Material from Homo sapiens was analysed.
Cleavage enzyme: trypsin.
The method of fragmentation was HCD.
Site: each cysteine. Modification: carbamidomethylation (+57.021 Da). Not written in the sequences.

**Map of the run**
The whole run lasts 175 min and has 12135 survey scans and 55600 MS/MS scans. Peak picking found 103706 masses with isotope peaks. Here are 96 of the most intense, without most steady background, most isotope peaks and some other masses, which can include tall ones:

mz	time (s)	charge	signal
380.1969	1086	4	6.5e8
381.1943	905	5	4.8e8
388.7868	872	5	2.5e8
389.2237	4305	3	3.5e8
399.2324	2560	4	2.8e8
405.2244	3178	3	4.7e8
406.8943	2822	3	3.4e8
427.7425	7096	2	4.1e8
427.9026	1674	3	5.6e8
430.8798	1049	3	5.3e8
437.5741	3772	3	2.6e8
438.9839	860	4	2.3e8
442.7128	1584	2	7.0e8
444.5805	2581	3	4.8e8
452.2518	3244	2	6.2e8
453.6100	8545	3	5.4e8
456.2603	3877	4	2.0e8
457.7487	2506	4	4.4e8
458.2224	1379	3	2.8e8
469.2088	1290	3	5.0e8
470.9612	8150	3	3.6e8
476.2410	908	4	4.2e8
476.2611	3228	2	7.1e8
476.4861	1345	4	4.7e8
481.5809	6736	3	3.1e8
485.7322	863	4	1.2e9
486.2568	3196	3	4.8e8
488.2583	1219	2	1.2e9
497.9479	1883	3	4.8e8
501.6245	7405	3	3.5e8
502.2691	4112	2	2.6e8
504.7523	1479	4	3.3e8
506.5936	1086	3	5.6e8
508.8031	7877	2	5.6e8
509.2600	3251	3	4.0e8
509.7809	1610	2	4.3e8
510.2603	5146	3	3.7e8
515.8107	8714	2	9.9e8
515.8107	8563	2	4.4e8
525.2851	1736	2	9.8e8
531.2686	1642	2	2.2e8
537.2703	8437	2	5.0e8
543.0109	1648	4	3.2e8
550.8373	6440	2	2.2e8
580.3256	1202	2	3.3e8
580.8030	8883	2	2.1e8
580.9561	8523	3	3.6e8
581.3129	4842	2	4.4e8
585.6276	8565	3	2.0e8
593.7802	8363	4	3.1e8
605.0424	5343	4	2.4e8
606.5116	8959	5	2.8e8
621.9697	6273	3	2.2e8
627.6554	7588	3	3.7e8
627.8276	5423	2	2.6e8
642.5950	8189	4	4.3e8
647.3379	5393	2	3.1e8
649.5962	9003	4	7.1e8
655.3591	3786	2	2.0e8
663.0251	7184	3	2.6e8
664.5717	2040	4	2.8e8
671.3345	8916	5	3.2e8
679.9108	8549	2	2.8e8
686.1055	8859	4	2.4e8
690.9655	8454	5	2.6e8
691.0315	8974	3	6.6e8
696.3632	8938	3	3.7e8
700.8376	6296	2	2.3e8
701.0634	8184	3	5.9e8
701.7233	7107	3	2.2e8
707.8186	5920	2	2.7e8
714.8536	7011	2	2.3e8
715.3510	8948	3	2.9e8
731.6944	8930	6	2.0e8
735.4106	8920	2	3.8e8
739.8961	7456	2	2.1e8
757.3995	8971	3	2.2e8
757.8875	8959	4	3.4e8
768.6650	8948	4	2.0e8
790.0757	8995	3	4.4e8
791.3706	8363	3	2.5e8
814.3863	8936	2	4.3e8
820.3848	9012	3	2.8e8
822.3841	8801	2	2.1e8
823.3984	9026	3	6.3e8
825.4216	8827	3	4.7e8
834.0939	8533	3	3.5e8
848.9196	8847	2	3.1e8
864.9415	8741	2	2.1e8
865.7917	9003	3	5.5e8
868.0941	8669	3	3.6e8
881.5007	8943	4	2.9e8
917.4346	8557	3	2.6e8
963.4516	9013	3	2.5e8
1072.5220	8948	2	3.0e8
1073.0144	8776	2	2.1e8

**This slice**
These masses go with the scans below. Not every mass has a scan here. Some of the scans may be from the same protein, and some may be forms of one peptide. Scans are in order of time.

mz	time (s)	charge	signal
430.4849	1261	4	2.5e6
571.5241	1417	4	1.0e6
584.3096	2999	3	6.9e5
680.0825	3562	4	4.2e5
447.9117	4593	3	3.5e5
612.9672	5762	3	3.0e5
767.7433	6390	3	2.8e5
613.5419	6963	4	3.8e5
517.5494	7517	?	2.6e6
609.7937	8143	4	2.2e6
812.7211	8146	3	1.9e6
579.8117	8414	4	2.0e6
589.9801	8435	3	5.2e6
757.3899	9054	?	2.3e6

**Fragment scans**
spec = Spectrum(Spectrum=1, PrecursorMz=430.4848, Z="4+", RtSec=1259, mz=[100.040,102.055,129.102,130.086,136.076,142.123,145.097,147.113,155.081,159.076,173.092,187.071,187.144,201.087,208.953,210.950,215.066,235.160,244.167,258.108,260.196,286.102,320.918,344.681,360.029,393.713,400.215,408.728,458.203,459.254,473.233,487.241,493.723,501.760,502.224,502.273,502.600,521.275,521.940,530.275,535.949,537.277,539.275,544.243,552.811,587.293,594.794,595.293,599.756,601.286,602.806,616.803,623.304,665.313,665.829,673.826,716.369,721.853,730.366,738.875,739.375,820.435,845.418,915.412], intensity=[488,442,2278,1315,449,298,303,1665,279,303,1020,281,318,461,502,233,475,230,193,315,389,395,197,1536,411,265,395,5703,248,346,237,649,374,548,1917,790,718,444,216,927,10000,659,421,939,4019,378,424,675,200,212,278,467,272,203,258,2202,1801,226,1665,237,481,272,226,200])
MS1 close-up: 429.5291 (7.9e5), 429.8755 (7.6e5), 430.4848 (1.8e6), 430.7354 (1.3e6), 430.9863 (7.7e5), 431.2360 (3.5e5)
Labelled peaks: imm. E 102.055 | y1-H2O 129.102 | y1-NH3 130.086 | imm. Y 136.076 | y1 147.113 | a2 187.144 | y2 260.196 | y11 3+ 459.254 | b12 3+ 487.241 | internal TERD 502.224 | y13 3+ 535.949 | y9 2+ 552.811 | b12-NH3 2+ 721.853 | b12 2+ 730.366
First choice: ITERDKRPEGYNLK (99%)
From: Serine/threonine-protein phosphatase 2A 55 kDa regulatory subunit B gamma isoform (PPP2R2C, Q9Y2T4)

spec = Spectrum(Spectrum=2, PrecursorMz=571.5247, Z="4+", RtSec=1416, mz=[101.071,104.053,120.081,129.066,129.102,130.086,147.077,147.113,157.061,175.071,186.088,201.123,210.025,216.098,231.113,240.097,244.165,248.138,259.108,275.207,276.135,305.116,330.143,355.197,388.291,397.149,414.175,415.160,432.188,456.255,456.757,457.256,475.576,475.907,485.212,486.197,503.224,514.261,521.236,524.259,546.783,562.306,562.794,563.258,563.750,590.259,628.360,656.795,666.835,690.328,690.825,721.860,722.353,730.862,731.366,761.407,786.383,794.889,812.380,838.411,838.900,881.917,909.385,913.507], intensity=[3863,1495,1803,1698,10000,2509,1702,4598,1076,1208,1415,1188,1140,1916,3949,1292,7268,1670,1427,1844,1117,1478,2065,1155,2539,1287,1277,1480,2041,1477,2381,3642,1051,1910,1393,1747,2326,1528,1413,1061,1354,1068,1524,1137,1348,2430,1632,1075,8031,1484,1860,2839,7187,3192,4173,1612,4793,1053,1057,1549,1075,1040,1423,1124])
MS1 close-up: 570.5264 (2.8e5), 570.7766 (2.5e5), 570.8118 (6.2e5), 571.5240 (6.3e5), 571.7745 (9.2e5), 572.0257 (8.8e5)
Labelled peaks: a1 101.071 | imm. F 120.081 | y1-H2O 129.102 | y1-NH3 130.086 | internal SS-CO 147.077 | y1 147.113 | internal SS-H2O 157.061 | internal SS 175.071 | internal QG 186.088 | internal SQ 216.098 | a2 248.138 | b2-NH3 259.108 | y2 275.207 | b2 276.135 | y3 388.291 | b4-H2O 432.188 | b5-H2O 503.224 | b5 521.236 | b6-H2O 590.259 | y11 2+ 666.835 | y12-H2O 2+ 721.860 | y12-NH3 2+ 722.353 | y12 2+ 730.862 | y12 2+ isotope 731.366 | y6 761.407 | y13-NH3 2+ 786.383 | y13 2+ 794.889 | y14 2+ 838.411 | y15 2+ 881.917
First choice: QFSSASSQQGQEEKEEDLKK (99%)
From: Translation initiation factor eIF2B subunit gamma (EIF2B3, Q9NR50)

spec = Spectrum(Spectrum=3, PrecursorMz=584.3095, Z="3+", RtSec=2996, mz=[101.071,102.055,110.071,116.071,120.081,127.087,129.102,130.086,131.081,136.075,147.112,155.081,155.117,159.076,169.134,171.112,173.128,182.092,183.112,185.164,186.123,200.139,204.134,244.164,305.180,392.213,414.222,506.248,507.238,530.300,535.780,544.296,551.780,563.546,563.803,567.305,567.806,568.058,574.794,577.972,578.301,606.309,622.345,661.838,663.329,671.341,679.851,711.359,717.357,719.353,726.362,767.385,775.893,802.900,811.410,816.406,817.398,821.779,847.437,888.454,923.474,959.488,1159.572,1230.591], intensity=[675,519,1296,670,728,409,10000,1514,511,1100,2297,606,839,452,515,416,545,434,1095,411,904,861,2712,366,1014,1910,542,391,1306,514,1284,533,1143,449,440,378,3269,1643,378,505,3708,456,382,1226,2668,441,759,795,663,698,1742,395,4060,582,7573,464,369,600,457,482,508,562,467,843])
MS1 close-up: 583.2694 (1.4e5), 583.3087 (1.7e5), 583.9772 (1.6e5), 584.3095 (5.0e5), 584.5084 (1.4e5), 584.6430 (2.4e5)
Labelled peaks: imm. Q 101.071 | imm. E 102.055 | imm. F 120.081 | y1-H2O 129.102 | y1-NH3 130.086 | internal TG-CO 131.081 | y1 147.112 | internal TG 159.076 | internal AV 171.112 | b2-NH3 183.112 | y2-H2O 186.123 | b2 200.139 | y2 204.134 | y3 305.180 | y4 392.213 | b7 2+ 414.222 | y5 507.238 | b9-NH3 2+ 535.780 | b9 2+ 544.296 | b10-H2O 2+ 563.803 | p-H2O 3+ 577.972 | p-NH3 3+ 578.301 | y6 606.309 | b11 2+ 622.345 | y12 2+ 661.838 | y7 663.329 | b12-NH3 2+ 671.341 | b12 2+ 679.851 | y13-H2O 2+ 717.357 | y13 2+ 726.362 | y14-NH3 2+ 767.385 | y14 2+ 775.893 | y15-NH3 2+ 802.900 | y15 2+ 811.410 | y9 923.474
First choice: KAVEQRDFIGVDSTGK picked at isotope +1 (99%)
From: Translation initiation factor eIF2B subunit gamma (EIF2B3, Q9NR50)

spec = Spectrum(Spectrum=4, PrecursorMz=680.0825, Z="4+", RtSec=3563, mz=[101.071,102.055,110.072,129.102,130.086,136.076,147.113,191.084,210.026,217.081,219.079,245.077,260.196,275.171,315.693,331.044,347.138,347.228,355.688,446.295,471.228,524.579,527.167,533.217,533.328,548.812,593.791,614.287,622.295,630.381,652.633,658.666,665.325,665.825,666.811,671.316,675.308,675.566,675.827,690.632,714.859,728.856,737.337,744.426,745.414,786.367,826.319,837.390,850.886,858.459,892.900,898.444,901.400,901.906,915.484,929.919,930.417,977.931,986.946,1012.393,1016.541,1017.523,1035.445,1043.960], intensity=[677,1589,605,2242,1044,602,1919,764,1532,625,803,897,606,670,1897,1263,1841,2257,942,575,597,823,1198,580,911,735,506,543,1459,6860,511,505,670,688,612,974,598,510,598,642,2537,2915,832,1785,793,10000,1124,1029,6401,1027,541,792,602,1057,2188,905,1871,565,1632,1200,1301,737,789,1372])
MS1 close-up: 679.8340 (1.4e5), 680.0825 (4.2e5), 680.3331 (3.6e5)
Labelled peaks: imm. E 102.055 | y1-H2O 129.102 | y1-NH3 130.086 | y1 147.113 | internal DE-CO 217.081 | internal DE 245.077 | y2 260.196 | y6 2+ 315.693 | y3 347.228 | y4 446.295 | b15 3+ 524.579 | y5 533.328 | b11 2+ 593.791 | b12 2+ 622.295 | y6 630.381 | p-NH3 4+ 675.566 | b14 2+ 728.856 | y7 744.426 | b15 2+ 786.367 | b16 2+ 850.886 | y8 858.459 | b17-NH3 2+ 892.900 | b17 2+ 901.400 | b17 2+ isotope 901.906 | y9 915.484 | b18 2+ 929.919 | b18 2+ isotope 930.417 | b19-H2O 2+ 977.931 | b19 2+ 986.946 | y10 1016.541 | b20-NH3 2+ 1035.445 | b20 2+ 1043.960
First choice: VWNSRSRGGGEGNVDETGNNPSVSLK picked at isotope +1 (99%)
From: Transcriptional regulator ATRX (ATRX, P46100)

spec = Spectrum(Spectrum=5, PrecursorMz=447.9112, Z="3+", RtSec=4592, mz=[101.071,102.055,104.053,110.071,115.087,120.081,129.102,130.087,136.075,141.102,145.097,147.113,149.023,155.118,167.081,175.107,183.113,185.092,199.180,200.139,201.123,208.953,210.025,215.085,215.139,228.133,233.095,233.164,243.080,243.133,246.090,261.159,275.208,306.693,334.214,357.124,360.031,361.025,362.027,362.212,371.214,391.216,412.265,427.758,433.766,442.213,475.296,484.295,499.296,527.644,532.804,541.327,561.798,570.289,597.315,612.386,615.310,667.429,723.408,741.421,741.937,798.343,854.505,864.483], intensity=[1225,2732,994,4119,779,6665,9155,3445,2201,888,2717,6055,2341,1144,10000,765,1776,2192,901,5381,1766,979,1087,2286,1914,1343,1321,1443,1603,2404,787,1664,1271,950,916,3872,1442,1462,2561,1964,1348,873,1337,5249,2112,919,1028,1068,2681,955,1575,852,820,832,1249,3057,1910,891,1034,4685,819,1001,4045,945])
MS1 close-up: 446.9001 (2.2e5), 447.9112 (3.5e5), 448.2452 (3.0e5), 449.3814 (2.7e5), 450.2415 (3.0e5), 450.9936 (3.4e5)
Labelled peaks: a1 102.055 | imm. M 104.053 | imm. H 110.071 | y1-H2O 129.102 | y1-NH3 130.087 | y1 147.113 | internal LS-H2O 183.113 | internal NI-CO 200.139 | internal LS 201.123 | internal LE-CO 215.139 | internal NI 228.133 | a2 233.095 | b2-H2O 243.080 | internal LE 243.133 | internal MN 246.090 | y2 275.208 | y5 2+ 306.693 | b3-H2O 357.124 | y6-H2O 2+ 362.212 | y6 2+ 371.214 | y3 412.265 | y7 2+ 427.758 | y8-H2O 2+ 475.296 | y8 2+ 484.295 | y4 499.296 | y9-NH3 2+ 532.804 | y9 2+ 541.327 | y5 612.386 | y6-H2O 723.408 | y6 741.421 | y7 854.505
First choice: EMNILELSHKK (99%)
From: E3 ubiquitin-protein ligase PDZRN3 (PDZRN3, Q9UPQ7)

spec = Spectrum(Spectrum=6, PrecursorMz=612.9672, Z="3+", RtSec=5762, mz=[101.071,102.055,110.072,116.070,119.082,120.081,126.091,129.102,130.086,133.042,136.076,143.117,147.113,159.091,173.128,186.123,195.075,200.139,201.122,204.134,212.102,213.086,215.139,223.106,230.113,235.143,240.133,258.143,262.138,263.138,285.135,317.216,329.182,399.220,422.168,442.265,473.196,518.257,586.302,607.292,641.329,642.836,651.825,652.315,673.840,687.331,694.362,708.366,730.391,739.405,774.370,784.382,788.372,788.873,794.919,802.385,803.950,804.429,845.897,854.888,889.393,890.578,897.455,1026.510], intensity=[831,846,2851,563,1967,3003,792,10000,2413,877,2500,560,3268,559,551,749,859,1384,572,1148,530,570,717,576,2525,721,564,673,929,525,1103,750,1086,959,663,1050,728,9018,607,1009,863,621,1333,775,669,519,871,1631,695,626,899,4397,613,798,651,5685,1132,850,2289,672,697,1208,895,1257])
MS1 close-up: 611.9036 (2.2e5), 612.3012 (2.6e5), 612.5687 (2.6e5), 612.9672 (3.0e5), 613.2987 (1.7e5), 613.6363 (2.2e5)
Labelled peaks: y1-H2O 129.102 | y1-NH3 130.086 | imm. C(cam) 133.042 | y1 147.113 | b3-H2O 240.133 | b3 258.143 | y2 262.138 | y3 422.168 | y9 2+ 518.257 | p-NH3 3+ 607.292 | b12 2+ 651.825 | b13 2+ 708.366 | b7-H2O 784.382 | b14 2+ 788.372 | b14 2+ isotope 788.873 | b7 802.385 | b15 2+ 845.897
First choice: GSLRLCDMRAAALCDK (90%)
From: Serine/threonine-protein phosphatase 2A 55 kDa regulatory subunit B gamma isoform (PPP2R2C, Q9Y2T4)

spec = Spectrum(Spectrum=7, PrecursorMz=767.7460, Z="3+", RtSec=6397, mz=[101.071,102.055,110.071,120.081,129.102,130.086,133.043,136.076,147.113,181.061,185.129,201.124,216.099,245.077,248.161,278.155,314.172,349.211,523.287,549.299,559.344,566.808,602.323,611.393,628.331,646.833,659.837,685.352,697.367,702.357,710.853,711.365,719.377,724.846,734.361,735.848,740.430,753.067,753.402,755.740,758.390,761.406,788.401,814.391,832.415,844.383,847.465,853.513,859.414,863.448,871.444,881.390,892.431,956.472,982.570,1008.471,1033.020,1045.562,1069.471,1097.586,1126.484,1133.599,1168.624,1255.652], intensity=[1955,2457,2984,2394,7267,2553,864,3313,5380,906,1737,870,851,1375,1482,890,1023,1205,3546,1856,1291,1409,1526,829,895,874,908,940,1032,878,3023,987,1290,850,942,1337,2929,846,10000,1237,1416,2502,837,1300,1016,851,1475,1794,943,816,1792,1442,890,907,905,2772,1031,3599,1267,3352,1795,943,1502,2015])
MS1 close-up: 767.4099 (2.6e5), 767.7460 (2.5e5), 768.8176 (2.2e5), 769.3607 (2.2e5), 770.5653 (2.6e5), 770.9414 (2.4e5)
Labelled peaks: imm. E 102.055 | y1-H2O 129.102 | y1-NH3 130.086 | imm. C(cam) 133.043 | y1 147.113 | internal ED 245.077 | y2 248.161 | y3 349.211 | y9 2+ 523.287 | b9 2+ 549.299 | y5 559.344 | y10 2+ 566.808 | y11 2+ 602.323 | b5 611.393 | b11 2+ 628.331 | y12 2+ 659.837 | internal PTKCPI 697.367 | y6-NH3 702.357 | y6 719.377 | b6 740.430 | p-H2O 3+ 761.406 | y7 847.465 | b7 853.513 | b15 2+ 871.444 | b8 982.570 | y9 1045.562 | b9 1097.586 | b10 1168.624 | b11 1255.652
First choice: LREVIEIEDASPTKCPITTK picked at isotope +1 (99%)
From: Transcriptional regulator ATRX (ATRX, P46100)

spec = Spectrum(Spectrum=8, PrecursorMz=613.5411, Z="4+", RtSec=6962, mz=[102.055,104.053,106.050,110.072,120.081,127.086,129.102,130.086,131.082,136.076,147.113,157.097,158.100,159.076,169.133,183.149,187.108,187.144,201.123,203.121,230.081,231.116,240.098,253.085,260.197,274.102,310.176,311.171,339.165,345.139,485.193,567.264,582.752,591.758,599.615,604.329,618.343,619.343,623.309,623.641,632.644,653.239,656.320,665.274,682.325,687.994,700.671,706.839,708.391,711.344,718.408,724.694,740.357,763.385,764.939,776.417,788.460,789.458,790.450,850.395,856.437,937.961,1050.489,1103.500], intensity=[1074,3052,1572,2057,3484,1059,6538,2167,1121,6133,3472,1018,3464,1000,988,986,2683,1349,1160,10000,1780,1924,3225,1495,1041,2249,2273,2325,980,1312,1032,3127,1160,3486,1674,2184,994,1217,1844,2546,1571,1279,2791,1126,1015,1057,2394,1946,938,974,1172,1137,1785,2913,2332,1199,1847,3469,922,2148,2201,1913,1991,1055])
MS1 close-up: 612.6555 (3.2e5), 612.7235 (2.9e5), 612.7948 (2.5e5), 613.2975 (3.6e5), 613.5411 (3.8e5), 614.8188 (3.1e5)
Labelled peaks: imm. E 102.055 | imm. M 104.053 | y1 106.050 | imm. H 110.072 | imm. F 120.081 | imm. Y 136.076 | y2 253.085 | internal NPV 311.171 | b14 3+ 567.264 | b15 3+ 599.615 | b16 3+ 632.644 | b5 665.274 | y18 3+ 682.325 | b18 3+ 700.671 | b14 2+ 850.395 | b18 2+ 1050.489
First choice: KDYEEIGPSICRHNPVFGVM(ox)S (90%)
From: Actin-related protein 3 (ACTR3, P61158)

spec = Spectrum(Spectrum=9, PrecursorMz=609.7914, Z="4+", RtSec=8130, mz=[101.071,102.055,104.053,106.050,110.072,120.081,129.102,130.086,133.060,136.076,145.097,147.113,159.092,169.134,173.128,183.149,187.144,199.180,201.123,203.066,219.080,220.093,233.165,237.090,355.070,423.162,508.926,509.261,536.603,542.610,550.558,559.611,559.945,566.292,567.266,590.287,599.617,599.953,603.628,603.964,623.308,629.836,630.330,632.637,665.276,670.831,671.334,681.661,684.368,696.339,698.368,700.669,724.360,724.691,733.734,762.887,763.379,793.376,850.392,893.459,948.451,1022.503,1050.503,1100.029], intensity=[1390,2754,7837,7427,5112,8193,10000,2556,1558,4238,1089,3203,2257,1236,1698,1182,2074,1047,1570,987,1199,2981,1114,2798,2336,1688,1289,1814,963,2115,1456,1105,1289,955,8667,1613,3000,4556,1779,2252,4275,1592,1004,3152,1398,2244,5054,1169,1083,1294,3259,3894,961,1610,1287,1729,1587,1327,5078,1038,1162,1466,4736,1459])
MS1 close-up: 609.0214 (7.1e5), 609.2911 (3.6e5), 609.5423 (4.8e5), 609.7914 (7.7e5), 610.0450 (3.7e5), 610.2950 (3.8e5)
Labelled peaks: imm. E 102.055 | imm. M 104.053 | y1 106.050 | imm. H 110.072 | imm. F 120.081 | imm. Y 136.076 | internal SI-CO 173.128 | internal SI 201.123 | y2-H2O 219.080 | y2 237.090 | b14 3+ 567.266 | b15 3+ 599.617 | b15 3+ isotope 599.953 | b16 3+ 632.637 | b5 665.276 | b17 3+ 681.661 | b18 3+ 700.669 | b13 2+ 793.376 | b14 2+ 850.392 | b16 2+ 948.451 | b18 2+ 1050.503 | b19 2+ 1100.029
First choice: KDYEEIGPSICRHNPVFGVMS picked at isotope +1 (90%)
From: Actin-related protein 3 (ACTR3, P61158)

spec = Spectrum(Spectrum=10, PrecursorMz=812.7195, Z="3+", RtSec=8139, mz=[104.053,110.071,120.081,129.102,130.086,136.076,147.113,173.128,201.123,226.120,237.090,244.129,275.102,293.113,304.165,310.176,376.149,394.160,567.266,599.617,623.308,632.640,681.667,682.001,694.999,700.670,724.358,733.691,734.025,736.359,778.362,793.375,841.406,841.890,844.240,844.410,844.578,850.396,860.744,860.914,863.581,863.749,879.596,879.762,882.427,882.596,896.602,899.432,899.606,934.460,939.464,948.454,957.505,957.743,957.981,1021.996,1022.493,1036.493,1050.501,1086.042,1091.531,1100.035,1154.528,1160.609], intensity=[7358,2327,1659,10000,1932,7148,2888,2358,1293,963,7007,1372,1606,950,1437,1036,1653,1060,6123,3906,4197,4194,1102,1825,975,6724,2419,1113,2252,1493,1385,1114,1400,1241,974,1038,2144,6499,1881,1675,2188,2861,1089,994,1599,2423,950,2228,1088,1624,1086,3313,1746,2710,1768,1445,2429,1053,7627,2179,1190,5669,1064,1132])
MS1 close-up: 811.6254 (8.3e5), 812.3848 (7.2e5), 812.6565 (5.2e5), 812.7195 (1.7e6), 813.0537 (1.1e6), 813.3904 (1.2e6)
Labelled peaks: imm. M 104.053 | imm. H 110.071 | imm. F 120.081 | imm. Y 136.076 | b2-H2O 226.120 | y2 237.090 | b2 244.129 | internal VFG 304.165 | b6 778.362 | b13 2+ 793.375 | b14-NH3 2+ 841.890 | b14 2+ 850.396 | b16 2+ 948.454 | b17 2+ 1021.996 | b17 2+ isotope 1022.493 | b18 2+ 1050.501 | b19-NH3 2+ 1091.531 | b19 2+ 1100.035
First choice: KDYEEIGPSICRHNPVFGVMS picked at isotope +1 (90%)
From: Actin-related protein 3 (ACTR3, P61158)

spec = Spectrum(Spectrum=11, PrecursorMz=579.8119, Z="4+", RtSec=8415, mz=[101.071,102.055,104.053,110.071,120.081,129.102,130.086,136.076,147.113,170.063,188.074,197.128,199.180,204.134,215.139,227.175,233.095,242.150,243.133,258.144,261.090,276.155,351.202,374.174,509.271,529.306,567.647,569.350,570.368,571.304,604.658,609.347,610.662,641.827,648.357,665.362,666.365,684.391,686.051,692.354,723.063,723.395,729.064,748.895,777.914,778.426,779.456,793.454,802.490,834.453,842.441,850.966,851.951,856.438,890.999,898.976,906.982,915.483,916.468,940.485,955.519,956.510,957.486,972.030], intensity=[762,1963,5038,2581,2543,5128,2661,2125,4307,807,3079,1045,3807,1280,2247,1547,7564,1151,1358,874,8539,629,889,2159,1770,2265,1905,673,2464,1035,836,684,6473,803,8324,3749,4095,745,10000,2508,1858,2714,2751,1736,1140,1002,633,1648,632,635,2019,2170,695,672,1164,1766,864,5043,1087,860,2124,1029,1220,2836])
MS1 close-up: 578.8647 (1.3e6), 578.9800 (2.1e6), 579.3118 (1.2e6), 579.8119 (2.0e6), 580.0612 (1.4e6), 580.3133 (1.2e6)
Labelled peaks: imm. E 102.055 | imm. M 104.053 | y1-H2O 129.102 | y1-NH3 130.086 | y1 147.113 | internal LL-CO 199.180 | internal EL-CO 215.139 | internal LL 227.175 | a2 233.095 | internal EL 243.133 | y2-H2O 258.144 | b2 261.090 | y2 276.155 | b3 374.174 | y15 3+ 529.306 | y16 3+ 567.647 | y17 3+ 610.662 | y18 3+ 648.357 | y19 3+ 686.051 | y20 3+ 729.064 | y15 2+ 793.454 | y16 2+ 850.966 | y17-NH3 2+ 906.982 | y17 2+ 915.483 | y18 2+ 972.030
First choice: MELLEDALVLRSARTSSPAEK (90%)
From: Synaptosomal-associated protein 47 (SNAP47, Q5SQN1)

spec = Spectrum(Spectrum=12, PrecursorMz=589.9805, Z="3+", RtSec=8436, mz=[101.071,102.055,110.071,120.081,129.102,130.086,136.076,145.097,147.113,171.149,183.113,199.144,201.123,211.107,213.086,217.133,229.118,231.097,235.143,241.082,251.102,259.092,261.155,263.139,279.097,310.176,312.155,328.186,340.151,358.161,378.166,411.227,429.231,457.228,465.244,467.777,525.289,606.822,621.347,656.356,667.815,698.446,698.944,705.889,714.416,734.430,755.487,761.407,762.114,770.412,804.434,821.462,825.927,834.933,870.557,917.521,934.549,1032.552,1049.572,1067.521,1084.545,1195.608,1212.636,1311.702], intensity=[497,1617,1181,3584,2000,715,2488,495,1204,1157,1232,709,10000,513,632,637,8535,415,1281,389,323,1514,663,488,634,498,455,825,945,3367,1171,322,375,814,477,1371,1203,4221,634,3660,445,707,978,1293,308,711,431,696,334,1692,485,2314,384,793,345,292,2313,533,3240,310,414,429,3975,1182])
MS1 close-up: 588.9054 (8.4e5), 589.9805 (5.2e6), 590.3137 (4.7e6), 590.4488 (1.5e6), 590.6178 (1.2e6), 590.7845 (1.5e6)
Labelled peaks: imm. E 102.055 | imm. F 120.081 | y1-H2O 129.102 | y1-NH3 130.086 | imm. Y 136.076 | y1 147.113 | internal VV-CO 171.149 | internal VV 199.144 | a2 201.123 | b2-H2O 211.107 | b2 229.118 | internal EE-CO 231.097 | internal VY-CO 235.143 | internal EE-H2O 241.082 | internal YD-CO 251.102 | internal EE 259.092 | y2 261.155 | internal VY 263.139 | internal YD 279.097 | internal EVV-H2O 310.176 | internal EVV 328.186 | b3-H2O 340.151 | b3 358.161 | internal VYD 378.166 | a4 429.231 | b4 457.228 | y4 465.244 | y8 2+ 467.777 | y9 2+ 525.289 | y10 2+ 606.822 | y5 621.347 | y11 2+ 656.356 | y12 2+ 705.889 | y6 734.430 | y13-H2O 2+ 761.407 | y13 2+ 770.412 | y7-NH3 804.434 | y7 821.462 | y14-H2O 2+ 825.927 | y14 2+ 834.933 | y8-NH3 917.521 | y8 934.549 | y9-NH3 1032.552 | y9 1049.572 | y10-NH3 1195.608 | y10 1212.636 | y11 1311.702
First choice: VEEVVYDLSIRGFNK (99%)
From: Translin (TSN, Q15631)

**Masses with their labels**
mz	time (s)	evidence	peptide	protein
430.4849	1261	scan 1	ITERDKRPEGYNLK	PPP2R2C
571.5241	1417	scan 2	QFSSASSQQGQEEKEEDLKK	EIF2B3
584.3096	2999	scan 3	KAVEQRDFIGVDSTGK picked at isotope +1	EIF2B3
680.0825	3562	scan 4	VWNSRSRGGGEGNVDETGNNPSVSLK picked at isotope +1	ATRX
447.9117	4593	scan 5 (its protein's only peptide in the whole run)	EMNILELSHKK	PDZRN3 (rests on one peptide)
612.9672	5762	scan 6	GSLRLCDMRAAALCDK	PPP2R2C
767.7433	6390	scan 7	LREVIEIEDASPTKCPITTK picked at isotope +1	ATRX
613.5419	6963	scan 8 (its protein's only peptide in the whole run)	KDYEEIGPSICRHNPVFGVM(ox)S	ACTR3 (rests on one peptide)
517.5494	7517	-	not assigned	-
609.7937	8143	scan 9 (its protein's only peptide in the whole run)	KDYEEIGPSICRHNPVFGVMS picked at isotope +1	ACTR3 (rests on one peptide)
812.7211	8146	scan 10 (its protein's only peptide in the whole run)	KDYEEIGPSICRHNPVFGVMS picked at isotope +1	ACTR3 (rests on one peptide)
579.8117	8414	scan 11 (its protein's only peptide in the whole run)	MELLEDALVLRSARTSSPAEK	SNAP47 (rests on one peptide)
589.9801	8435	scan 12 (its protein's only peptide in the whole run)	VEEVVYDLSIRGFNK	TSN (rests on one peptide)
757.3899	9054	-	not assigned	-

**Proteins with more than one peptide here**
- Scans 1 and 6: 2 peptides of Serine/threonine-protein phosphatase 2A 55 kDa regulatory subunit B gamma isoform (PPP2R2C, Q9Y2T4). These scans cover residues 120-133 and 245-260 of its 447 residues.
- Scans 2 and 3: 2 peptides of Translation initiation factor eIF2B subunit gamma (EIF2B3, Q9NR50). These scans cover residues 150-165 and 236-255 of its 452 residues.
- Scans 4 and 7: 2 peptides of Transcriptional regulator ATRX (ATRX, P46100). These scans cover residues 1517-1536 and 1957-1982 of its 2492 residues.